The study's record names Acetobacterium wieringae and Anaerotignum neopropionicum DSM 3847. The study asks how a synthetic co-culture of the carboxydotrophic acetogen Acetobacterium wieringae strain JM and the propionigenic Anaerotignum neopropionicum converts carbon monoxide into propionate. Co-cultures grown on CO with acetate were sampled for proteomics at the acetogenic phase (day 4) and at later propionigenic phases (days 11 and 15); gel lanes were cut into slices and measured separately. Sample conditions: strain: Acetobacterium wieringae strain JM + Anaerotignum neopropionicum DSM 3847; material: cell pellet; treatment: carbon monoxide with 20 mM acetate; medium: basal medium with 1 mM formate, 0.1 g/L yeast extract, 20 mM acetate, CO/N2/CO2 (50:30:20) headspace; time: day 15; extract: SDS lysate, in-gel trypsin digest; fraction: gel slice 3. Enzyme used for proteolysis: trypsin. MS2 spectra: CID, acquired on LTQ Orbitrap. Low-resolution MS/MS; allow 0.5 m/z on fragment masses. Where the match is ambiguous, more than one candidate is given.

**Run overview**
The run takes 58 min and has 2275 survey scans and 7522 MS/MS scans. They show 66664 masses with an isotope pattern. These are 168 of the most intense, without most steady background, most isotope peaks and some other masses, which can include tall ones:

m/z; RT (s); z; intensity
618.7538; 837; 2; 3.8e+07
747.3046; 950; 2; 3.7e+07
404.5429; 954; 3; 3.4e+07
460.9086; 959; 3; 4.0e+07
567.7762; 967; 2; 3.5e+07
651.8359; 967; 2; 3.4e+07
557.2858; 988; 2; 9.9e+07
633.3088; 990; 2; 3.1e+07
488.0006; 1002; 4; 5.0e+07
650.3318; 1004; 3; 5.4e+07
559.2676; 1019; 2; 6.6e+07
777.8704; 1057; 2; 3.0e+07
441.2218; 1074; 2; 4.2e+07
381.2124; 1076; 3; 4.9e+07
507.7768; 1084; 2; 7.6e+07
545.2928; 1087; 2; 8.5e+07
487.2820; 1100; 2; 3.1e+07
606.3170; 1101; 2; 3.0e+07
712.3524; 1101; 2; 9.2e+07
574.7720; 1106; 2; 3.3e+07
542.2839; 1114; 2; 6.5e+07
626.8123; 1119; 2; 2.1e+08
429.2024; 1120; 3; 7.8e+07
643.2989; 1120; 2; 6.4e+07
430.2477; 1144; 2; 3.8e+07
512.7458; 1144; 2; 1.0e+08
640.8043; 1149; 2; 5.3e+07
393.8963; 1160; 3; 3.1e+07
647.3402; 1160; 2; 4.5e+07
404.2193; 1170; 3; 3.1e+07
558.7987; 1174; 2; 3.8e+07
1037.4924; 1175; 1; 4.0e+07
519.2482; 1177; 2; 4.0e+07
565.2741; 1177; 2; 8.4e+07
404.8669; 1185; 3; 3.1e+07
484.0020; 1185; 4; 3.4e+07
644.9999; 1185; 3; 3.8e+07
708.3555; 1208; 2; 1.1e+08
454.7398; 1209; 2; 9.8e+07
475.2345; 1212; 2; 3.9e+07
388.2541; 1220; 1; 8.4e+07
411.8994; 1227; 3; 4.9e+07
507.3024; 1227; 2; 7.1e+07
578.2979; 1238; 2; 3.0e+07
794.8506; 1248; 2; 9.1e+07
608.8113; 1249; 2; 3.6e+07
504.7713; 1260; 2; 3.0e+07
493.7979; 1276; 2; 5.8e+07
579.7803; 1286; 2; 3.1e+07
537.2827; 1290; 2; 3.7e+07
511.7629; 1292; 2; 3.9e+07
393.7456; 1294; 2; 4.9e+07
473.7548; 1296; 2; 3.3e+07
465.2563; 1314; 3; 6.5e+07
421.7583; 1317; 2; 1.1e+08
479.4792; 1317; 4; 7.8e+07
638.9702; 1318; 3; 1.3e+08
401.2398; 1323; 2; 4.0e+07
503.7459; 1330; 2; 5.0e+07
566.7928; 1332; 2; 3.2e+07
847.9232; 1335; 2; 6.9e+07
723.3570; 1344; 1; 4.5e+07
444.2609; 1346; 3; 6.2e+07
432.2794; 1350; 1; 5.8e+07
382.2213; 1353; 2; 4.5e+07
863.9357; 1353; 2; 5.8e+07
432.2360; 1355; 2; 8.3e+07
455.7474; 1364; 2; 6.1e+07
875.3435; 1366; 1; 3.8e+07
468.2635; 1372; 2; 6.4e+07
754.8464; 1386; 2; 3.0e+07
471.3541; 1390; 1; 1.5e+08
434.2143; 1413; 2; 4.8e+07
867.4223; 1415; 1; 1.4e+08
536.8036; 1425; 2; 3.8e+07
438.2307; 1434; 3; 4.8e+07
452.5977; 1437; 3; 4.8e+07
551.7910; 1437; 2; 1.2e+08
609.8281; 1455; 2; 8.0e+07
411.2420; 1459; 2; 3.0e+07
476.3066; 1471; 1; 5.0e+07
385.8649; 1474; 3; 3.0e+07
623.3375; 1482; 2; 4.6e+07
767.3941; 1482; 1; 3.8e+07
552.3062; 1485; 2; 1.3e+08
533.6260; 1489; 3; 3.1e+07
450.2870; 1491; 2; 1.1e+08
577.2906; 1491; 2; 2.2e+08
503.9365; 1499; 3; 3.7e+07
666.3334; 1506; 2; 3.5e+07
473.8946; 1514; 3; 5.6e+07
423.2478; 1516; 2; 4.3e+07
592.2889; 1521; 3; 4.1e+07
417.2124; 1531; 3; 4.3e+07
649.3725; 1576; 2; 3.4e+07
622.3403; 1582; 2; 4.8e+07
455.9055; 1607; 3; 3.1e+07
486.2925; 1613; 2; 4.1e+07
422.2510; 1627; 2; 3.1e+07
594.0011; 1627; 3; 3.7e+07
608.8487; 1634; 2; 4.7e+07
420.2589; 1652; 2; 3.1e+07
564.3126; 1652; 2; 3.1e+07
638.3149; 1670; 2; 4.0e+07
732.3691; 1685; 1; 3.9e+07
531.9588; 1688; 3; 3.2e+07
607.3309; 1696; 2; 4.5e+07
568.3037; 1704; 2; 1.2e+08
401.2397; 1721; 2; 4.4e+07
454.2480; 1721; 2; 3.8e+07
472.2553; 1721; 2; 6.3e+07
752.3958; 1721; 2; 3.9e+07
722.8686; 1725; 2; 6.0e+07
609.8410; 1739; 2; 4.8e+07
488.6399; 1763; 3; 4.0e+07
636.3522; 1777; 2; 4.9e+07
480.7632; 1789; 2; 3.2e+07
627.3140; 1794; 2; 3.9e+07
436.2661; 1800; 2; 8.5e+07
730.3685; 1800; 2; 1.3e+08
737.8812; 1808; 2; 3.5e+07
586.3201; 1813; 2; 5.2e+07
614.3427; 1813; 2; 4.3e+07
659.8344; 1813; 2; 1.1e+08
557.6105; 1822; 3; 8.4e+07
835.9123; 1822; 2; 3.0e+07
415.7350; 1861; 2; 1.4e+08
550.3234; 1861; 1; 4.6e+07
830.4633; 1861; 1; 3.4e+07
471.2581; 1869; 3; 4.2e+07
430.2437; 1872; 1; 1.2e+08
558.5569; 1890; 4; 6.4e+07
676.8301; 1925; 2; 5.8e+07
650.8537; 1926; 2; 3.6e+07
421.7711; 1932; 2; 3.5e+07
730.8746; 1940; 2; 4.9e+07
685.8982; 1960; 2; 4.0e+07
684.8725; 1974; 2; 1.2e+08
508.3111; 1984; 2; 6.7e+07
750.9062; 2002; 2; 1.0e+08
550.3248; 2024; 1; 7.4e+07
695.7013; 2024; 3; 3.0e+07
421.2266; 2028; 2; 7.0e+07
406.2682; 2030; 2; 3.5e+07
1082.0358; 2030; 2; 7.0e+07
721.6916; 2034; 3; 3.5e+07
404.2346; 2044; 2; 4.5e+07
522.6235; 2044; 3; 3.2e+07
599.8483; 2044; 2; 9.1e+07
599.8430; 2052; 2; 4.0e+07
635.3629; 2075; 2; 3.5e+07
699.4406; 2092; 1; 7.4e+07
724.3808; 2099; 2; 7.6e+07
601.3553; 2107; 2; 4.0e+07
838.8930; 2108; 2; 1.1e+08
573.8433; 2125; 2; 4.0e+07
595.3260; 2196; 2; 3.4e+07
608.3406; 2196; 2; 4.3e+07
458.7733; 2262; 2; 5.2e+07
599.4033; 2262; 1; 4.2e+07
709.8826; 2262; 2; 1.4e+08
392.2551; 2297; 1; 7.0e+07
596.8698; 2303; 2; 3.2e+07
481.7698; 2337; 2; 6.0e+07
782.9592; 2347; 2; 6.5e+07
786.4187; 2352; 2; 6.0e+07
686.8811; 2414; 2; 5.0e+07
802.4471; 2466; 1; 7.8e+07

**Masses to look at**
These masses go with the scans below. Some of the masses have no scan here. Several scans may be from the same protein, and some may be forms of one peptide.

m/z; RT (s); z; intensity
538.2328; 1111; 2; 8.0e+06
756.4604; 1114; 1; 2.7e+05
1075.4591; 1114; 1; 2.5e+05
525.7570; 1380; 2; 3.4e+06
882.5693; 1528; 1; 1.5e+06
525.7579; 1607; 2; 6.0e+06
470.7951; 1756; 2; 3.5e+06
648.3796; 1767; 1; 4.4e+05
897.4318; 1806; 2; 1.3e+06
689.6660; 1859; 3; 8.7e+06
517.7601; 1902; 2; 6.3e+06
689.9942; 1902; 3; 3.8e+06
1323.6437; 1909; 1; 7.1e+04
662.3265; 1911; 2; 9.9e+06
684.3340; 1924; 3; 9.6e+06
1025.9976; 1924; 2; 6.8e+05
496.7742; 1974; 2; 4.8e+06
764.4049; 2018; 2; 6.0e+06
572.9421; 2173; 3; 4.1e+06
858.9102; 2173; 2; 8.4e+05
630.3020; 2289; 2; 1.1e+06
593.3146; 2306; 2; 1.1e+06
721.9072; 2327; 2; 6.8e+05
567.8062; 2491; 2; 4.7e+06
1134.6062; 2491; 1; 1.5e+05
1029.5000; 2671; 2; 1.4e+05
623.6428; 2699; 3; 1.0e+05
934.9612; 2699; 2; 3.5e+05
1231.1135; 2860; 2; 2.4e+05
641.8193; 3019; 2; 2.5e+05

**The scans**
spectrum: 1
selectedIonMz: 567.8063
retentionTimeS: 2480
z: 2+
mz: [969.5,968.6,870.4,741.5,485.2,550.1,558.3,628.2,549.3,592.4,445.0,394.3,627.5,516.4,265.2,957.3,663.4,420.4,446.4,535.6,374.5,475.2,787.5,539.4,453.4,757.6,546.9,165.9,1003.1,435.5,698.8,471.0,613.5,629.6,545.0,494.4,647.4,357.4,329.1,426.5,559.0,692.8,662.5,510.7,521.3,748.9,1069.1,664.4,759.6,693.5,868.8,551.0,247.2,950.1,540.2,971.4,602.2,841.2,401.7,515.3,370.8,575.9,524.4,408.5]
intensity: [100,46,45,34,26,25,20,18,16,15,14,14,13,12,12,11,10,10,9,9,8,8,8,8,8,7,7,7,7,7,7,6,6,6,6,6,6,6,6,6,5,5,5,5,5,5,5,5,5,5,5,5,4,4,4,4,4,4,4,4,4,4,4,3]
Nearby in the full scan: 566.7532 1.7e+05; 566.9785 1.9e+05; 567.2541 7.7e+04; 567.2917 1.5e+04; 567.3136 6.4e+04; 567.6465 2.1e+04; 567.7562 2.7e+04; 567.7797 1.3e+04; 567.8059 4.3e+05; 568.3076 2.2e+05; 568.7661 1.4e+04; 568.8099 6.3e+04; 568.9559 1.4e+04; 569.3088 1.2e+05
Suggested sequence: KADAELIEVF [confident, 98%]
Source protein: FeoA domain-containing protein (ACWI_18360, A0A1F2PI59, Acetobacterium wieringae)
Fragment assignments:
165.9,y(1)
247.2,y(2)-18
265.2,y(2)
394.3,y(3)
485.2,b(9)^2+
515.3,b(5)
602.2,y(5)-18
628.2,b(6)
741.5,b(7)
870.4,b(8)
969.5,b(9)

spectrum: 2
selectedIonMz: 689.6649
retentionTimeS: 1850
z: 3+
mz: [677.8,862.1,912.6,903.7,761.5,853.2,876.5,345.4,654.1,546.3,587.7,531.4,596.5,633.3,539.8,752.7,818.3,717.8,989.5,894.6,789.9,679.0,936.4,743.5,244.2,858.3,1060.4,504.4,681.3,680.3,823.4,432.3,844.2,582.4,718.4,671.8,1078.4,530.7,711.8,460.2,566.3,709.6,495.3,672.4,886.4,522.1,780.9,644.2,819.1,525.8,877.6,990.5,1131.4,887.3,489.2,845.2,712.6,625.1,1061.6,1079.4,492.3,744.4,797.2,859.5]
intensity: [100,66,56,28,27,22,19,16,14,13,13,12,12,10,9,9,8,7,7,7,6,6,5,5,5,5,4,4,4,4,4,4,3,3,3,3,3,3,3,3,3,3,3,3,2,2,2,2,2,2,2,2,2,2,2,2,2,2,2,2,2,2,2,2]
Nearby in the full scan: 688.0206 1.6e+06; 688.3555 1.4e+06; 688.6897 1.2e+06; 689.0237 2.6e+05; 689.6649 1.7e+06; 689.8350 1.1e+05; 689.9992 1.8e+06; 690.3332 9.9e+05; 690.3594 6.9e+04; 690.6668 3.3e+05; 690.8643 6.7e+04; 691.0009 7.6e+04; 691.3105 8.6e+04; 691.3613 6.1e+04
Suggested sequence: M[+15.9949]KNDNGFIAALDQSGGSTPK [confident, 99%]
Source protein: fructose-bisphosphate aldolase (LNN31_18115, A0ABY6HDV0, Acetobacterium wieringae)
Fragment assignments:
244.2,y(2)
345.4,y(3)
432.3,y(4)
489.2,y(5)
495.3,y(10)^2+
539.8,b(10)^2+
546.3,y(6)
566.3,y(12)^2+
587.7,b(11)-18^2+ or b(11)-17^2+
596.5,b(11)^2+
633.3,y(7)
654.1,b(12)^2+
743.5,y(8)-18
744.4,y(8)-18 13C
752.7,b(14)-18^2+ or b(14)-17^2+
761.5,b(14)^2+ or y(8)
789.9,b(15)^2+
818.3,b(16)^2+
823.4,b(7)
853.2,b(17)-18^2+ or b(17)-17^2+
862.1,b(17)^2+
876.5,y(9)
877.6,y(9) 13C
903.7,b(18)-18^2+
912.6,b(18)^2+
936.4,b(8)

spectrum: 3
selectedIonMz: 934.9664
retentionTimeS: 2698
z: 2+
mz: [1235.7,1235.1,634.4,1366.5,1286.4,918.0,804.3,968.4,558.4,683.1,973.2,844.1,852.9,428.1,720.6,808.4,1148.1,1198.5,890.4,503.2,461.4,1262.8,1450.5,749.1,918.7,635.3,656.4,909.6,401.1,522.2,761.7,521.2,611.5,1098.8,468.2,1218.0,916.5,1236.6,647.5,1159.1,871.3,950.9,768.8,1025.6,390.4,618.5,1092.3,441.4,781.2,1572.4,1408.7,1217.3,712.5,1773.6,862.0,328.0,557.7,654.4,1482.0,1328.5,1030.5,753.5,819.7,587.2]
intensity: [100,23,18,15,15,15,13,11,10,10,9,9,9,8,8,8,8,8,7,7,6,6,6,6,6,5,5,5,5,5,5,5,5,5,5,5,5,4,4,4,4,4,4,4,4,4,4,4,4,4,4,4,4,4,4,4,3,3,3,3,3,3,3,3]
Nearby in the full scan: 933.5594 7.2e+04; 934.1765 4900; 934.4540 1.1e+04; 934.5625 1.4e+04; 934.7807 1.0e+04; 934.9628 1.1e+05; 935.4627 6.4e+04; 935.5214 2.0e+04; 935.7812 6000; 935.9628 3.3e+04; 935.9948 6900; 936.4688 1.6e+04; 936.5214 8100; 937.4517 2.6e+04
Suggested sequence: FIELMPLGESSGFAENK [probable, 90%]
Source protein: GTP 3',8-cyclase (moaA, A0ABY6HB70, Acetobacterium wieringae)
Fragment assignments:
503.2,b(4)
618.5,y(12)^2+
634.4,b(5)
635.3,b(5) 13C
844.1,b(7)
968.4,y(9)
1025.6,y(10)
1030.5,b(9)
1235.7,y(12)
1236.6,y(12) 13C
1366.5,y(13)
1408.7,b(13)

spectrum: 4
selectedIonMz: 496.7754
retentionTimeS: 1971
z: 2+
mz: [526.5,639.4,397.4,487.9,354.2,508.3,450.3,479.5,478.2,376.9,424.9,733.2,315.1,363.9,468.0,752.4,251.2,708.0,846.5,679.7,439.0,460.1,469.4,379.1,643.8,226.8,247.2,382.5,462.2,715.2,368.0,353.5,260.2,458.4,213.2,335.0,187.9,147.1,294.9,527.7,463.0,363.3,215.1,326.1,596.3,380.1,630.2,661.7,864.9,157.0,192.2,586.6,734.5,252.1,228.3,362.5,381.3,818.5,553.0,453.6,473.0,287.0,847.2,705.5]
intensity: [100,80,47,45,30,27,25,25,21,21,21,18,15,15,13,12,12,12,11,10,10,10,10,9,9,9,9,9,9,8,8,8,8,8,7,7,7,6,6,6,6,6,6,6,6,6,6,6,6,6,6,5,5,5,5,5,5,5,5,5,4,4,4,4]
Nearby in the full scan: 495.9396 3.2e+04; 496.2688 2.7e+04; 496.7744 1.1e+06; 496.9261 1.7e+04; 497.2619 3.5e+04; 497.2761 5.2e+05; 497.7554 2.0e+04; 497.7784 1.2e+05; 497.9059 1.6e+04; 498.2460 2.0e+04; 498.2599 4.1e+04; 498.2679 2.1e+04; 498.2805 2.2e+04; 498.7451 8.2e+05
Suggested sequence: [-17.0265]-QEILEHLK [confident, 99%]
Source protein: fructose-bisphosphate aldolase (LNN31_18115, A0ABY6HDV0, Acetobacterium wieringae)
Fragment assignments:
147.1,y(1)
213.2,a(2)
260.2,y(2)
326.1,a(3)
354.2,b(3)
376.9,y(6)^2+
397.4,y(3)
450.3,b(4)-17
487.9,precursor-18^2+
508.3,y(4)-18
526.5,y(4)
527.7,y(4) 13C
596.3,b(5)
639.4,y(5)
715.2,b(6)-18
733.2,b(6)
734.5,y(6)-18
752.4,y(6)
846.5,b(7)

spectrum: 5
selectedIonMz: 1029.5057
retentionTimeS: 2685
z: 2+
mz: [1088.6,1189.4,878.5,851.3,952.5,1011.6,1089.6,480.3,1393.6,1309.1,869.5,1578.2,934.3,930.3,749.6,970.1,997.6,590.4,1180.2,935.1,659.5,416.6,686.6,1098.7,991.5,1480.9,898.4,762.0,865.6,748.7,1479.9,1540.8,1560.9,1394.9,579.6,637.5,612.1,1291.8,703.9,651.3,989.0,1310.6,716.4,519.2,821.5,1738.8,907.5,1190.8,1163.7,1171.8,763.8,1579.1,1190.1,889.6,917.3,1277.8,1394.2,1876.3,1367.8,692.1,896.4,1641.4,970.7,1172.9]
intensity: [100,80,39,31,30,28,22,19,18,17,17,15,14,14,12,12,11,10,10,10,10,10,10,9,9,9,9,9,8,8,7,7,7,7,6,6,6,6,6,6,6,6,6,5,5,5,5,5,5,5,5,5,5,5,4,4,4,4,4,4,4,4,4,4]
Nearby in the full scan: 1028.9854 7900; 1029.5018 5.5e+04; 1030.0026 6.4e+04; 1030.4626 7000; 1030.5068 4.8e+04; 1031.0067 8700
Suggested sequence: SIDTTM[+15.9949]GFTPLEGLVM[+15.9949]GTR [confident, 99%]
Source protein: Acetate kinase (ackA, A0A136WBA6, Anaerotignum neopropionicum)
Fragment assignments:
480.3,y(4)
637.5,a(6)
749.6,y(7)
762.0,y(14)-18^2+
821.5,y(15)^2+
851.3,b(8)-18
869.5,b(8)
878.5,y(8)
952.5,b(9)-18
991.5,y(9)
1088.6,y(10)
1089.6,y(10) 13C
1189.4,y(11)
1393.6,y(13)
1479.9,b(14)
1540.8,y(14)
1560.9,b(15)-18

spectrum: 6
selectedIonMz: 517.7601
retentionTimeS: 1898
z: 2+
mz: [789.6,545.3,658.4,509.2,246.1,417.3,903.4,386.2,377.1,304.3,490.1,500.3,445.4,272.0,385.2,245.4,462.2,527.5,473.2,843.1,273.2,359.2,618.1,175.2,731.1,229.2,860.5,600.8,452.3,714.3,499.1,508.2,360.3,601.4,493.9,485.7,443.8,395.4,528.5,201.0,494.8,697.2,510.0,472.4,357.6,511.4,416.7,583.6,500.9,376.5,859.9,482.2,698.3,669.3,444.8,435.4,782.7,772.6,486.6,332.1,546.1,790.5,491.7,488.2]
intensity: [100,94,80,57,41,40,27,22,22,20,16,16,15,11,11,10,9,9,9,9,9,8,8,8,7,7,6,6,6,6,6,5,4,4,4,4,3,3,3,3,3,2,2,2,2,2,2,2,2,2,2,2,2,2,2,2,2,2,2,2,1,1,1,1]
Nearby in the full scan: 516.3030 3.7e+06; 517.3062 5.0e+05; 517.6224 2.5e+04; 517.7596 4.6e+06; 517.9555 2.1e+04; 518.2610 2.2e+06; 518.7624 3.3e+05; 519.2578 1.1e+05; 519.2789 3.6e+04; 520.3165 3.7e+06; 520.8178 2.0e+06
Suggested sequence: MNMLQLER [confident, 99%]
Source protein: fructose-bisphosphate aldolase (LNN31_18115, A0ABY6HDV0, Acetobacterium wieringae)
Fragment assignments:
175.2,y(1)
229.2,b(2)-17
246.1,b(2)
304.3,y(2)
359.2,b(3)-18
377.1,b(3)
386.2,y(6)-18^2+
395.4,y(6)^2+
417.3,y(3)
452.3,y(7)^2+
462.2,a(4)
473.2,b(4)-17
490.1,b(4)
509.2,precursor-18^2+
545.3,y(4)
618.1,b(5)
658.4,y(5)
714.3,b(6)-17
789.6,y(6)
790.5,y(6) 13C
860.5,b(7)
903.4,y(7)

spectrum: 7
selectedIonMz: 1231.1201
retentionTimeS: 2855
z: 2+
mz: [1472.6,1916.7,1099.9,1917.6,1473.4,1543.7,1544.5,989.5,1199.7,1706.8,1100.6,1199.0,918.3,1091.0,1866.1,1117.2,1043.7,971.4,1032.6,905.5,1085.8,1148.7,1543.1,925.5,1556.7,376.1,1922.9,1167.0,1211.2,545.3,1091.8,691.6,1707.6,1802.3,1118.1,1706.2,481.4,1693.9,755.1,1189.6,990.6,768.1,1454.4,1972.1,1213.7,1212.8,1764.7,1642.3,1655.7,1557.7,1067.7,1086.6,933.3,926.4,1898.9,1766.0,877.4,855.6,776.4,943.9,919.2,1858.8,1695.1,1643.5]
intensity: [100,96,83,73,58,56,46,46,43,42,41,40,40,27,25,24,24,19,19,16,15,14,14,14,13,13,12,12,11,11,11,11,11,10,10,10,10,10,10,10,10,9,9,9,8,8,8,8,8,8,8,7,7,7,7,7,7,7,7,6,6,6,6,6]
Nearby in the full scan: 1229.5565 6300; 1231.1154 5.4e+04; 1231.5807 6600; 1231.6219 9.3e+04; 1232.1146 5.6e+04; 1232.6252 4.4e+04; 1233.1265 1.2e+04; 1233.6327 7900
Suggested sequence: no peptide assigned

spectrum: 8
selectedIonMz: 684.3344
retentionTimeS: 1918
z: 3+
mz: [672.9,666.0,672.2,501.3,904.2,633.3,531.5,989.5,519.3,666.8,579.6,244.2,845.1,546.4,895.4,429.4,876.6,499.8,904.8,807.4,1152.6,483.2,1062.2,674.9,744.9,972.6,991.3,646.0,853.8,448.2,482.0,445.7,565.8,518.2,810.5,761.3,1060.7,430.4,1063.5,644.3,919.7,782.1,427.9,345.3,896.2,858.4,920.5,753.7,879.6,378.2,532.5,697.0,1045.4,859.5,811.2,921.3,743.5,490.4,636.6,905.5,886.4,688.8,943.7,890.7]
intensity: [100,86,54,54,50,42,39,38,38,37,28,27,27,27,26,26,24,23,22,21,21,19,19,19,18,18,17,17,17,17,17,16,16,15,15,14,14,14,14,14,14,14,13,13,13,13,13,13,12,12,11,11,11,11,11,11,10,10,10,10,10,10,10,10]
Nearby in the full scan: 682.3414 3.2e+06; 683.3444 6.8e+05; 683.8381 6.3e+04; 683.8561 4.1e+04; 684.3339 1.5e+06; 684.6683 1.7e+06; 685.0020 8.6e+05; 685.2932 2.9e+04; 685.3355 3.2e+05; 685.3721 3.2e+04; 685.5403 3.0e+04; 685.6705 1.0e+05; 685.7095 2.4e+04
Against scan 2, this peptide measures about 15.99 Da lighter. The peaks in common include that scan's y(2), y(3), y(6), y(7) and y(9). Shifted by that mass, divided by the ion's charge: that scan's b(7) to 807.4, b(12)^2+ to 646.0, b(16)^2+ to 810.5, b(17)^2+ to 853.8, b(18)^2+ to 904.2.
Suggested sequence: MKNDNGFIAALDQSGGSTPK [confident, 99%]
Source protein: fructose-bisphosphate aldolase (LNN31_18115, A0ABY6HDV0, Acetobacterium wieringae)
Fragment assignments:
244.2,y(2)
345.3,y(3)
546.4,y(6)
633.3,y(7)
646.0,b(12)^2+
743.5,y(8)-18
753.7,b(14)^2+
761.3,y(8)
782.1,y(16)^2+ or b(15)^2+
807.4,b(7)
810.5,b(16)^2+
853.8,b(17)^2+
858.4,y(9)-18
876.6,y(9)
904.2,b(18)^2+
989.5,y(10)
1060.7,y(11)

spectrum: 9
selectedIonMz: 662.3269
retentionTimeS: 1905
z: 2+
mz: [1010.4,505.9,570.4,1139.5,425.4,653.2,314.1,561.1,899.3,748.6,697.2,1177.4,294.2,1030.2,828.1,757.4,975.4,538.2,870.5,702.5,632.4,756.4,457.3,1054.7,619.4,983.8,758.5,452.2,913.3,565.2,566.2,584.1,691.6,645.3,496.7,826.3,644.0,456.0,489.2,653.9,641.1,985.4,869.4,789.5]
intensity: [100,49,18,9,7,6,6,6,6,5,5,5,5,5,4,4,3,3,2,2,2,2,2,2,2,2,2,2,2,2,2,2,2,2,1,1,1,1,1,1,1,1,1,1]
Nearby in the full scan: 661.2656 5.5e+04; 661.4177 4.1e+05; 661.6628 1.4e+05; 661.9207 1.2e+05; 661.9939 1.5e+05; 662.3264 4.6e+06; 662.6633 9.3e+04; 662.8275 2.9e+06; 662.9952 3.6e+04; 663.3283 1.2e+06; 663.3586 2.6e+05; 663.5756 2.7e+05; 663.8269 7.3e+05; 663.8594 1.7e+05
Suggested sequence: ALEPSC[+57.0215]QIMFK [confident, 99%]
Source protein: fructose-bisphosphate aldolase (LNN31_18115, A0ABY6HDV0, Acetobacterium wieringae)
Fragment assignments:
294.2,y(2)
314.1,b(3)
457.3,y(7)^2+
505.9,y(8)^2+
538.2,y(4)
570.4,y(9)^2+
653.2,precursor-18^2+
899.3,b(8)
1010.4,y(8)
1030.2,b(9)
1139.5,y(9)
1177.4,b(10)

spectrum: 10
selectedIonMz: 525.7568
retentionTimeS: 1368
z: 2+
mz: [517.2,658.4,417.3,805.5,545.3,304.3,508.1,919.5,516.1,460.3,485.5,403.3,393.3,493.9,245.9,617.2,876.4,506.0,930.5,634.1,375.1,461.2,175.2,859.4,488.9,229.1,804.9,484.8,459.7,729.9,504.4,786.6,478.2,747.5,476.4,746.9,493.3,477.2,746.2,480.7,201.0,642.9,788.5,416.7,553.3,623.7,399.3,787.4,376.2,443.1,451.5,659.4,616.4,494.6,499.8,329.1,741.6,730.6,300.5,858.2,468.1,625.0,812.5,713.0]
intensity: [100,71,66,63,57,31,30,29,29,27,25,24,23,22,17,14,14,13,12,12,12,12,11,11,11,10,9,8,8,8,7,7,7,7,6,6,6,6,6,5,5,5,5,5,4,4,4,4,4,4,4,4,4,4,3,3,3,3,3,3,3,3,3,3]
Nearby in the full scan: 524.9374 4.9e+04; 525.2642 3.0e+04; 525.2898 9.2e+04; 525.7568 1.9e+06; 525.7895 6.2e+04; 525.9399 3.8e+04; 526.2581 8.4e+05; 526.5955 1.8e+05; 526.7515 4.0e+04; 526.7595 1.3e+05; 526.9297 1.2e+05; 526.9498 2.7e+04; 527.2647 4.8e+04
Against scan 6, the neutral mass is about 15.99 Da heavier. Recurring here: scan 6's y(1), y(2), y(3), y(4) and y(5). Shifted by that mass: that scan's b(3) to 393.3, b(4) to 506.0, b(5) to 634.1, b(7) to 876.4, y(6) to 805.5.
Suggested sequence: MNM[+15.9949]LQLER [confident, 99%]
Source protein: fructose-bisphosphate aldolase (LNN31_18115, A0ABY6HDV0, Acetobacterium wieringae)
Fragment assignments:
175.2,y(1)
229.1,b(2)-17
304.3,y(2)
375.1,b(3)-18
393.3,b(3)
399.3,y(3)-18
403.3,y(6)^2+
417.3,y(3)
460.3,y(7)^2+
478.2,a(4)
506.0,b(4)
517.2,precursor-18^2+
545.3,y(4)
616.4,b(5)-18
617.2,b(5)-17
634.1,b(5)
658.4,y(5)
659.4,y(5) 13C
747.5,b(6)
788.5,y(6)-17
805.5,y(6)
859.4,b(7)-17
876.4,b(7)
919.5,y(7)

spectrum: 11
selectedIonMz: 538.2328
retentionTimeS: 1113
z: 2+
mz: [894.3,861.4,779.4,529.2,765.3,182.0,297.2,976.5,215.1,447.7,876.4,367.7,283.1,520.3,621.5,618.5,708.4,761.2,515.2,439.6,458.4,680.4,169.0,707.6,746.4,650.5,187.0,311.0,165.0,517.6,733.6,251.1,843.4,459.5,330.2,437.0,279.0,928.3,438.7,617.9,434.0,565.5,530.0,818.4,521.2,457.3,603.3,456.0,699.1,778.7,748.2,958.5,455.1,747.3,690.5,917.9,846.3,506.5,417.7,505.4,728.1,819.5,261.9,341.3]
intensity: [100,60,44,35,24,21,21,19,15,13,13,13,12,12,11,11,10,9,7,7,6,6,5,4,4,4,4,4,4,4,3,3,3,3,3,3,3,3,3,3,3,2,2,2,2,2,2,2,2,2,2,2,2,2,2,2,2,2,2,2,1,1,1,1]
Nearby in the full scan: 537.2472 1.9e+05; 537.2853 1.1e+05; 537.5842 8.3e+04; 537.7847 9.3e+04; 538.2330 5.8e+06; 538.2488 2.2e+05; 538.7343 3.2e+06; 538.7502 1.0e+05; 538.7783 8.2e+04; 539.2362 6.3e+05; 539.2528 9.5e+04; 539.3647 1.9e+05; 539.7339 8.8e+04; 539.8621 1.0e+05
Suggested sequence: VDDKYSADY [confident, 99%]
Source protein: fructose-bisphosphate aldolase (LNN31_18115, A0ABY6HDV0, Acetobacterium wieringae)
Fragment assignments:
182.0,y(1)
187.0,a(2)
215.1,b(2)
297.2,y(2)
330.2,b(3)
458.4,b(4)
529.2,precursor-18^2+
618.5,y(5)
621.5,b(5)
680.4,a(6)
708.4,b(6)
746.4,y(6)
747.3,y(6) 13C
761.2,b(7)-18
779.4,b(7)
843.4,y(7)-18
861.4,y(7)
876.4,b(8)-18
894.3,b(8)
976.5,y(8)

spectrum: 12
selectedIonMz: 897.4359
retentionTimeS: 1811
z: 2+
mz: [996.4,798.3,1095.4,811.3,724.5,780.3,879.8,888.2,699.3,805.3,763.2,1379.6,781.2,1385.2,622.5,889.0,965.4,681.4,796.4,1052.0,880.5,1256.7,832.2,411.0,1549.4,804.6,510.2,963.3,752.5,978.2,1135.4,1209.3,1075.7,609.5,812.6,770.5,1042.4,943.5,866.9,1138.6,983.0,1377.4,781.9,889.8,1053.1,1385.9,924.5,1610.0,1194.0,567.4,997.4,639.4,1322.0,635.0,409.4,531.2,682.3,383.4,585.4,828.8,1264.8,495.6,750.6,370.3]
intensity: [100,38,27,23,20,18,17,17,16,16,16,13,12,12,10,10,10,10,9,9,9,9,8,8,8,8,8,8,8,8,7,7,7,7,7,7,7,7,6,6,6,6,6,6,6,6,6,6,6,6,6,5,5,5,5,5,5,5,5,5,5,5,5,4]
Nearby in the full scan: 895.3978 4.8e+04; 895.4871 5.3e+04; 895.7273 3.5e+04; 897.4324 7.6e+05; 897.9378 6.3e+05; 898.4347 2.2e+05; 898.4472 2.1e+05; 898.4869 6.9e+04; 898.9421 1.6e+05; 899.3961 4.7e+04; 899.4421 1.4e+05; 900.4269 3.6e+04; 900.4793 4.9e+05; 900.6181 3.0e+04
Suggested sequence: ALTEGLNVGQSDAEFDK [confident, 99%]
Source protein: fructose-bisphosphate aldolase (LNN31_18115, A0ABY6HDV0, Acetobacterium wieringae)
Fragment assignments:
567.4,b(6)-18
585.4,b(6)
681.4,b(7)-18 or y(13)-18^2+
699.3,b(7)
770.5,a(8)
780.3,b(8)-18
796.4,y(15)-18^2+
798.3,b(8)
805.3,y(15)^2+
811.3,y(7)
888.2,precursor-18^2+
965.4,b(10)-18
996.4,y(9)
997.4,y(9) 13C
1095.4,y(10)
1256.7,b(13)
1379.6,y(13)

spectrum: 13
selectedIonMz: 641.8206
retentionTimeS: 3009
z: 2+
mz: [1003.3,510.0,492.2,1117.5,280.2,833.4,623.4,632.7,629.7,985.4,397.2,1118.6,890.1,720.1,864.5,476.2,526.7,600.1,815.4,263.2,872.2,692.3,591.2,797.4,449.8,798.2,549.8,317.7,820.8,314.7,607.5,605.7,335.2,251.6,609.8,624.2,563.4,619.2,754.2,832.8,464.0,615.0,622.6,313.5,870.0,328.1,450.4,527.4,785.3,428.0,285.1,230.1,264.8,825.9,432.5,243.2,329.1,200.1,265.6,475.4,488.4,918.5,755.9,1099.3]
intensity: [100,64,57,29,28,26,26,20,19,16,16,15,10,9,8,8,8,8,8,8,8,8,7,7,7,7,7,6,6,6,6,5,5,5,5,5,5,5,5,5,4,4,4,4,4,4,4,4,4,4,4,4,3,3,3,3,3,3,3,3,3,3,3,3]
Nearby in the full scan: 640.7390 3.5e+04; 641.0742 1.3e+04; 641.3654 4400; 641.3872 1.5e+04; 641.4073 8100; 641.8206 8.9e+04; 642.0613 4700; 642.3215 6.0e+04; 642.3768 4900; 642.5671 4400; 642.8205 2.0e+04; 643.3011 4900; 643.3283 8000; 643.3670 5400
Suggested sequence: unknown

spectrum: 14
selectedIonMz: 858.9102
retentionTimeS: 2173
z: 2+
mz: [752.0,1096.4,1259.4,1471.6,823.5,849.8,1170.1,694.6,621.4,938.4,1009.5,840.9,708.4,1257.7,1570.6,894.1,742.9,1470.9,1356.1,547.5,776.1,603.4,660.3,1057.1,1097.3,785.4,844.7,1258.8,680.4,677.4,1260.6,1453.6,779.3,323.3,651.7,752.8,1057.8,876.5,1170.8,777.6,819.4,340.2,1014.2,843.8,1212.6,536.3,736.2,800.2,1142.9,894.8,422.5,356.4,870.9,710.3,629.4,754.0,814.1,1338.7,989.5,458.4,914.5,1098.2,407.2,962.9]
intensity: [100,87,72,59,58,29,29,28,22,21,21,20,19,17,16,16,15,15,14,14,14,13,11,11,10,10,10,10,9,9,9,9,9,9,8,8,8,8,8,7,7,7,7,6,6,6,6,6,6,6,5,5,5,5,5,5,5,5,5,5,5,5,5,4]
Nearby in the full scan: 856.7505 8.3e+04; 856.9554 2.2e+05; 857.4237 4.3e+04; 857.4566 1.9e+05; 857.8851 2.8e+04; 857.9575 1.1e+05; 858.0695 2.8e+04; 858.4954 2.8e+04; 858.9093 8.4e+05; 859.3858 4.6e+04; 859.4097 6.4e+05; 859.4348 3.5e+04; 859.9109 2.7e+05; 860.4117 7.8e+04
Compared with scan 11, the neutral mass is about 641.35 Da heavier. The peaks in common include that scan's b(6) and b(7). Shifted by that mass: that scan's y(1) to 823.5 (y(6) here), y(2) to 938.4 (y(7) here), y(5) to 1259.4 (y(10) here).
Suggested sequence: VDDKYSADYLWDVK [confident, 99%]
Source protein: fructose-bisphosphate aldolase (LNN31_18115, A0ABY6HDV0, Acetobacterium wieringae)
Fragment assignments:
547.5,y(4)
603.4,b(5)-18
621.4,b(5) or y(10)-18^2+
660.3,y(5)
680.4,a(6)
694.6,y(11)^2+
708.4,b(6)
742.9,y(12)-18^2+
752.0,y(12)^2+
779.3,b(7)
823.5,y(6)
849.8,precursor-18^2+
938.4,y(7)
1009.5,y(8)
1096.4,y(9)
1097.3,y(9) 13C
1259.4,y(10)
1260.6,y(10) 13C
1338.7,b(11)-18
1453.6,b(12)-18
1471.6,b(12)
1570.6,b(13)

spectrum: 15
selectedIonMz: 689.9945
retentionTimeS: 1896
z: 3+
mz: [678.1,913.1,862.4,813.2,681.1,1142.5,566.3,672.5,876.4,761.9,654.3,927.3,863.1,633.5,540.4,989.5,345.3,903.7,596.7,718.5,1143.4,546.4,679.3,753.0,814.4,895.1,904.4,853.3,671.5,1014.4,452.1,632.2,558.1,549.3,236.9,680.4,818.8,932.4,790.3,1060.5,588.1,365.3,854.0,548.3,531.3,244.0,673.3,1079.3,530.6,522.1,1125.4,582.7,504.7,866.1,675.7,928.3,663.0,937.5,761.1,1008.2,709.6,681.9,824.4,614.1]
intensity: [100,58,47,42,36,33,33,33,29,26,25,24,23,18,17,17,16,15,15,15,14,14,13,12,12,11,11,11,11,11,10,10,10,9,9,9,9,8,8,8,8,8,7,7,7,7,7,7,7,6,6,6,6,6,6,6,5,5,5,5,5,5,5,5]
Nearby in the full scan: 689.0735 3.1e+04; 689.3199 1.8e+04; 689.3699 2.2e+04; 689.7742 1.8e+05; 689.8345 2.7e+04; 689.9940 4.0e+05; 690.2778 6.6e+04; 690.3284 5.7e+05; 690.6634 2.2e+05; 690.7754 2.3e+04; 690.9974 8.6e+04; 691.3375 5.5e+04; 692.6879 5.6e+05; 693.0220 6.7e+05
Relative to scan 2, the neutral mass is about 0.99 Da heavier. Shared peaks include scan 2's b(16)^2+, b(17)^2+, b(18)^2+, y(3), y(6), y(7), y(9) and y(12)^2+.
Suggested sequence: M[+15.9949]KNDN[+0.9840]GFIAALDQSGGSTPK [likely, 80%]; or M[+15.9949]KN[+0.9840]DNGFIAALDQSGGSTPK [unlikely, 15%]
The site of the modification is ambiguous.
Source protein: fructose-bisphosphate aldolase (LNN31_18115, A0ABY6HDV0, Acetobacterium wieringae)
Fragment assignments, assuming the first:
345.3,y(3)
540.4,b(10)^2+
546.4,y(6)
566.3,y(12)^2+
596.7,b(11)^2+
633.5,y(7)
654.3,b(12)^2+
718.5,b(13)^2+
753.0,b(14)-18^2+
761.9,b(14)^2+
790.3,b(15)^2+
818.8,b(16)^2+
824.4,b(7)
862.4,b(17)^2+
876.4,y(9)
913.1,b(18)^2+
937.5,b(8)
989.5,y(10)
1060.5,y(11)

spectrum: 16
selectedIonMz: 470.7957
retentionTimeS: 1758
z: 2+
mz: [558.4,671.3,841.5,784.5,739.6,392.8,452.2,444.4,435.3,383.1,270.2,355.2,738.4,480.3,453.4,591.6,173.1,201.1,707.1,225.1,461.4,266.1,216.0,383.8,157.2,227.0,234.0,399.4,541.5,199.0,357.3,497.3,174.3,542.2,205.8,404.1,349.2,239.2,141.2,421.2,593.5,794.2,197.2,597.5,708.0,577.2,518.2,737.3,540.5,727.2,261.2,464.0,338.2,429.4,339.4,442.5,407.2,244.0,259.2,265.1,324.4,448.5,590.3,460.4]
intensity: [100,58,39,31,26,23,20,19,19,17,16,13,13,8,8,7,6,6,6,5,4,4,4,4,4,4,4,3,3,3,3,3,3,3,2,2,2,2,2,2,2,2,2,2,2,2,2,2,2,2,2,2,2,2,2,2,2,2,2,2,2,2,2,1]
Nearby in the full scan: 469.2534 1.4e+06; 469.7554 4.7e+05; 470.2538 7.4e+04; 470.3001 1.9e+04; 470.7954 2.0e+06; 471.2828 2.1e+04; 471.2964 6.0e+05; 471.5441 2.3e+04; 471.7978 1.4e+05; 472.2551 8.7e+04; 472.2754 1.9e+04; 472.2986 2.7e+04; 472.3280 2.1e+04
Suggested sequence: VGLINPISK [confident, 99%]
Source protein: GTP 3',8-cyclase (moaA, A0ABY6HB70, Acetobacterium wieringae)
Fragment assignments:
157.2,b(2)
216.0,y(2)-18
234.0,y(2)
270.2,b(3)
355.2,a(4)
383.1,b(4)
392.8,y(7)^2+
421.2,y(8)^2+
444.4,y(4)
480.3,b(5)-17
497.3,b(5)
558.4,y(5)
671.3,y(6)
784.5,y(7)
841.5,y(8)

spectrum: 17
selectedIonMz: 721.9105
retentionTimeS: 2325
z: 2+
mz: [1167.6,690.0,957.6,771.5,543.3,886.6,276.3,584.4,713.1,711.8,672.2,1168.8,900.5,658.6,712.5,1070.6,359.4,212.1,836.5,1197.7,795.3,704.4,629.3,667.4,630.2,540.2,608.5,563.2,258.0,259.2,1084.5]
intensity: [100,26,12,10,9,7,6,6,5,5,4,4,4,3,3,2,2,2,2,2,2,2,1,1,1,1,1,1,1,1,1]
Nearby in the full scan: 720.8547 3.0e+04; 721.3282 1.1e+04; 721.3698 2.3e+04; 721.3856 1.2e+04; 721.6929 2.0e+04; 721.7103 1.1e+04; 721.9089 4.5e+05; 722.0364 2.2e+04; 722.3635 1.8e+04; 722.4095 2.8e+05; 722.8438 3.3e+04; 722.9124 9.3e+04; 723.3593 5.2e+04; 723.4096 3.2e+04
Suggested sequence: M[+15.9949]KPIADLDALLAR [confident, 99%]
Source protein: fructose-bisphosphate aldolase (LNN31_18115, A0ABY6HDV0, Acetobacterium wieringae)
Fragment assignments:
276.3,b(2)
359.4,y(3)
543.3,y(5)
584.4,y(11)^2+
658.6,y(6)
672.2,b(6)
713.1,precursor-18^2+
771.5,y(7)
886.6,y(8)
900.5,b(8)
957.6,y(9)
1070.6,y(10)
1084.5,b(10)
1167.6,y(11)
1168.8,y(11) 13C
1197.7,b(11)

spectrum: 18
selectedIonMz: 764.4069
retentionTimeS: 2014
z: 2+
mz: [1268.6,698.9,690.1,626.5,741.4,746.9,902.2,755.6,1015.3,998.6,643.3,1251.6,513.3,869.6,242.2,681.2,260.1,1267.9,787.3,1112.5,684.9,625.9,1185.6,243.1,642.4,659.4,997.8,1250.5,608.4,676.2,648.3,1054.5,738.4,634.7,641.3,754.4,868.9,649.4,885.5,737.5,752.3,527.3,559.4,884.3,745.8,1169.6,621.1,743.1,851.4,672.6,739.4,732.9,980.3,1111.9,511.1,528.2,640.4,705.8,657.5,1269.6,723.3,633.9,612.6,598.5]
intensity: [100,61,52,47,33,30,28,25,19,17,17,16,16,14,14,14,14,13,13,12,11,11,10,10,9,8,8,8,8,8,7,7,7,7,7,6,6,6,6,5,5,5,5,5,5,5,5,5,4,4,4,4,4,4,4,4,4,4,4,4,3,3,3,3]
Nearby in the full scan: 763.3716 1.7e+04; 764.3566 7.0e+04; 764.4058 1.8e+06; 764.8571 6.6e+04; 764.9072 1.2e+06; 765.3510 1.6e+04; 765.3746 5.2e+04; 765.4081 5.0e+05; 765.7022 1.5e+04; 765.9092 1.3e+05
Suggested sequence: VDKGLLDQENGVQL [confident, 99%]
Source protein: fructose-bisphosphate aldolase (LNN31_18115, A0ABY6HDV0, Acetobacterium wieringae)
Fragment assignments:
242.2,y(2)-18
260.1,y(2)
513.3,b(5)
598.5,a(6)
608.4,b(6)-18
626.5,b(6)
641.3,y(6)-18
657.5,y(12)^2+
659.4,y(6)
690.1,b(13)-18^2+
698.9,b(13)^2+
741.4,b(7)
755.6,precursor-18^2+
787.3,y(7)
851.4,b(8)-18
869.6,b(8)
885.5,y(8)-17
998.6,b(9)
1112.5,b(10)
1169.6,b(11)
1185.6,y(11)
1251.6,b(12)-17
1268.6,b(12)
1269.6,b(12) 13C

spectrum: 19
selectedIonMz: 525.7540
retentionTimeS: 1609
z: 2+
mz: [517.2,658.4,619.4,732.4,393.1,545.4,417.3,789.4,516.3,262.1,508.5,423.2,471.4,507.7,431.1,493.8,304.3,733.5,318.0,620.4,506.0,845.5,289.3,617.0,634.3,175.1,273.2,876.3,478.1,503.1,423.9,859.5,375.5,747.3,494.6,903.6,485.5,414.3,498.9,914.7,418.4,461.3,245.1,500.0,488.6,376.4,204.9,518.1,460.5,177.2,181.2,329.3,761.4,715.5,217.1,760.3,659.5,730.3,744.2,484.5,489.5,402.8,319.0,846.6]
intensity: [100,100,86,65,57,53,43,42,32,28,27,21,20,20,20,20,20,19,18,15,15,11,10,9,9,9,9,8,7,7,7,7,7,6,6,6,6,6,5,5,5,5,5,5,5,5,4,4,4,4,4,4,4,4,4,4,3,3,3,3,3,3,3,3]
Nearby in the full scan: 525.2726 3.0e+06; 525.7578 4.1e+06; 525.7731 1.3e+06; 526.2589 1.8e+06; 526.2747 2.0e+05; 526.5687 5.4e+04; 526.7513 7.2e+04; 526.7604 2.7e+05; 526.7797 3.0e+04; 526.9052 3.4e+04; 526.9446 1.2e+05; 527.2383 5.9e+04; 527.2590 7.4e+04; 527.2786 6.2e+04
The same precursor as scan 10, but 4 min later. A modification may sit on another residue here, which would move the fragments between the two sites. Recurring here: scan 10's b(3), b(5), b(6), y(1), y(2), y(3), y(4) and y(5).
Suggested sequence: M[+15.9949]NMLQLER [probable, 90%]
Source protein: fructose-bisphosphate aldolase (LNN31_18115, A0ABY6HDV0, Acetobacterium wieringae)
Fragment assignments:
175.1,y(1)
245.1,b(2)-17
262.1,b(2)
273.2,y(4)^2+
304.3,y(2)
393.1,b(3)
417.3,y(3)
418.4,y(3) 13C
517.2,precursor-18^2+
545.4,y(4)
634.3,b(5)
658.4,y(5)
659.5,y(5) 13C
730.3,b(6)-17
747.3,b(6)
789.4,y(6)
859.5,b(7)-17

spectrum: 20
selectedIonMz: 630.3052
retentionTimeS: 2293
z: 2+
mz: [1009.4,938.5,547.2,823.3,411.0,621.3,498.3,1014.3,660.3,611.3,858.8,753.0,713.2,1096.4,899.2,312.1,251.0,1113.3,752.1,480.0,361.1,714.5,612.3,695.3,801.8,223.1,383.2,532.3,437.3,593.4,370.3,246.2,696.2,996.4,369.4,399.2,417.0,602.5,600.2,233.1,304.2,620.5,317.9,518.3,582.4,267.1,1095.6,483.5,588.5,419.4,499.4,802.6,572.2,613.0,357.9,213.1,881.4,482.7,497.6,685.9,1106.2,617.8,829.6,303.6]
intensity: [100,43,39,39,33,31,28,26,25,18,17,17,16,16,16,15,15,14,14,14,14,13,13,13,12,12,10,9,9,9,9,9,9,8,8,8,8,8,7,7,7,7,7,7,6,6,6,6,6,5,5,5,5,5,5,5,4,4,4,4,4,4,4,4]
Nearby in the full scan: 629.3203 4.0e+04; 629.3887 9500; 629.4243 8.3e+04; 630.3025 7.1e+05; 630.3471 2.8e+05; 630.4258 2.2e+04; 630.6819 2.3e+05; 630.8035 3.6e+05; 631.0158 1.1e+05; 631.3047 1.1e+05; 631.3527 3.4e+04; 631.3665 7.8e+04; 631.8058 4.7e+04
Relative to scan 14, this peptide measures about 457.21 Da lighter. The peaks in common include scan 14's y(4), y(5), y(6), y(7), y(8) and y(9). Shifted by that mass: scan 14's b(6) to 251.0 (b(2) here), b(12) to 1014.3 (b(8) here), b(13) to 1113.3 (b(9) here).
Suggested sequence: YSADYLWDVK [confident, 99%]
Source protein: fructose-bisphosphate aldolase (LNN31_18115, A0ABY6HDV0, Acetobacterium wieringae)
Fragment assignments:
223.1,a(2)
233.1,b(2)-18
251.0,b(2)
361.1,y(3)
547.2,y(4)
572.2,a(5)
600.2,b(5)
621.3,precursor-18^2+
660.3,y(5)
713.2,b(6)
823.3,y(6)
881.4,b(7)-18
899.2,b(7)
938.5,y(7)
996.4,b(8)-18
1009.4,y(8)
1014.3,b(8)
1096.4,y(9)
1113.3,b(9)

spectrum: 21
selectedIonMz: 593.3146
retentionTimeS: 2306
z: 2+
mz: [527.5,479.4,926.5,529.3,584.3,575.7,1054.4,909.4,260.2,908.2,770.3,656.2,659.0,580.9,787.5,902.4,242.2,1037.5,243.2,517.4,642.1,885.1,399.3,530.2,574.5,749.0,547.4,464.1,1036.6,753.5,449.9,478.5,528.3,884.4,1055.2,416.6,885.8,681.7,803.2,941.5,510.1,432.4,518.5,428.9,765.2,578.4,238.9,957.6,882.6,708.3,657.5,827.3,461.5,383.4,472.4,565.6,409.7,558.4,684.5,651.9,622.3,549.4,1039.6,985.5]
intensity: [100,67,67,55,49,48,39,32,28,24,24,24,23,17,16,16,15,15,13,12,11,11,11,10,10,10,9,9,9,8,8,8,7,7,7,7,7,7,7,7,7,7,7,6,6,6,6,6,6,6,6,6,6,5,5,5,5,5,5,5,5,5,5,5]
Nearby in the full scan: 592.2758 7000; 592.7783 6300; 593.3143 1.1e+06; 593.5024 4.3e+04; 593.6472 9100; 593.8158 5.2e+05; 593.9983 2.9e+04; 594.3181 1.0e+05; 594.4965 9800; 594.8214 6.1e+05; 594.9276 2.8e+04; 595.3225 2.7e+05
Relative to scan 18, the neutral mass is about 342.18 Da lighter. The peaks in common include that scan's y(2) and y(7). Moved by the same mass: that scan's b(7) to 399.3 (b(4) here), b(9) to 656.2 (b(6) here), b(10) to 770.3 (b(7) here), b(11) to 827.3 (b(8) here), b(12) to 926.5 (b(9) here).
Suggested sequence: GLLDQENGVQL [confident, 99%]
Source protein: fructose-bisphosphate aldolase (LNN31_18115, A0ABY6HDV0, Acetobacterium wieringae)
Fragment assignments:
242.2,y(2)-18
260.2,y(2)
399.3,b(4)
584.3,precursor-18^2+
656.2,b(6)
753.5,b(7)-17
770.3,b(7)
787.5,y(7)
827.3,b(8)
884.4,y(8)-18
902.4,y(8)
909.4,b(9)-17
926.5,b(9)
1036.6,b(10)-18
1037.5,b(10)-17
1054.4,b(10)
1055.2,b(10) 13C

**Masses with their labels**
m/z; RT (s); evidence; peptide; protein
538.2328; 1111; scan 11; VDDKYSADY; fructose-bisphosphate aldolase (A0ABY6HDV0)
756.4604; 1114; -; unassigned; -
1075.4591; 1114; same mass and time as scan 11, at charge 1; VDDKYSADY; fructose-bisphosphate aldolase (A0ABY6HDV0)
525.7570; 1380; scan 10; MNM[+15.9949]LQLER; fructose-bisphosphate aldolase (A0ABY6HDV0)
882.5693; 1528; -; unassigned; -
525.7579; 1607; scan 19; M[+15.9949]NMLQLER; fructose-bisphosphate aldolase (A0ABY6HDV0)
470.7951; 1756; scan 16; VGLINPISK; moaA
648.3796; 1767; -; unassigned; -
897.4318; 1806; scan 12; ALTEGLNVGQSDAEFDK; fructose-bisphosphate aldolase (A0ABY6HDV0)
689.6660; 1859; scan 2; M[+15.9949]KNDNGFIAALDQSGGSTPK; fructose-bisphosphate aldolase (A0ABY6HDV0)
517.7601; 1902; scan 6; MNMLQLER; fructose-bisphosphate aldolase (A0ABY6HDV0)
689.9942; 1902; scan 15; M[+15.9949]KNDN[+0.9840]GFIAALDQSGGSTPK (site uncertain); fructose-bisphosphate aldolase (A0ABY6HDV0)
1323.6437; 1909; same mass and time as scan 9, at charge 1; ALEPSC[+57.0215]QIMFK; fructose-bisphosphate aldolase (A0ABY6HDV0)
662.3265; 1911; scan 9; ALEPSC[+57.0215]QIMFK; fructose-bisphosphate aldolase (A0ABY6HDV0)
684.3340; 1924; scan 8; MKNDNGFIAALDQSGGSTPK; fructose-bisphosphate aldolase (A0ABY6HDV0)
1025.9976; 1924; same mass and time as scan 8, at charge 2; MKNDNGFIAALDQSGGSTPK; fructose-bisphosphate aldolase (A0ABY6HDV0)
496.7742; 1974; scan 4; [-17.0265]-QEILEHLK; fructose-bisphosphate aldolase (A0ABY6HDV0)
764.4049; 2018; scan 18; VDKGLLDQENGVQL; fructose-bisphosphate aldolase (A0ABY6HDV0)
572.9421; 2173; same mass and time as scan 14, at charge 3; VDDKYSADYLWDVK; fructose-bisphosphate aldolase (A0ABY6HDV0)
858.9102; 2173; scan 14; VDDKYSADYLWDVK; fructose-bisphosphate aldolase (A0ABY6HDV0)
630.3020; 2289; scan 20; YSADYLWDVK; fructose-bisphosphate aldolase (A0ABY6HDV0)
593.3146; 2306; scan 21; GLLDQENGVQL; fructose-bisphosphate aldolase (A0ABY6HDV0)
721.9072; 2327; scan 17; M[+15.9949]KPIADLDALLAR; fructose-bisphosphate aldolase (A0ABY6HDV0)
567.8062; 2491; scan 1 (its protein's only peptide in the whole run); KADAELIEVF; FeoA domain-containing protein (A0A1F2PI59) (rests on one peptide)
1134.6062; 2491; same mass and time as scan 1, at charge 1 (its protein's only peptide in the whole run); KADAELIEVF; FeoA domain-containing protein (A0A1F2PI59) (rests on one peptide)
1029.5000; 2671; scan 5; SIDTTM[+15.9949]GFTPLEGLVM[+15.9949]GTR; ackA
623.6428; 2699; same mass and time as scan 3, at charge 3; FIELMPLGESSGFAENK; moaA
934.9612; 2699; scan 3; FIELMPLGESSGFAENK; moaA
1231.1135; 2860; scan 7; unassigned; -
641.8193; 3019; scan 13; unassigned; -

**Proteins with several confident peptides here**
- Scans 2, 4, 6, 8, 9, 10, 11, 12, 14, 15, 17, 18, 19, 20 and 21: 11 peptides of fructose-bisphosphate aldolase (LNN31_18115, A0ABY6HDV0, Acetobacterium wieringae). These scans cover residues 1-28, 82-95, 103-129, 195-213 and 264-280 of its 295 residues.
- Scans 3 and 16: 2 peptides of GTP 3',8-cyclase (moaA, A0ABY6HB70, Acetobacterium wieringae). These scans cover residues 185-201 and 239-247 of its 319 residues.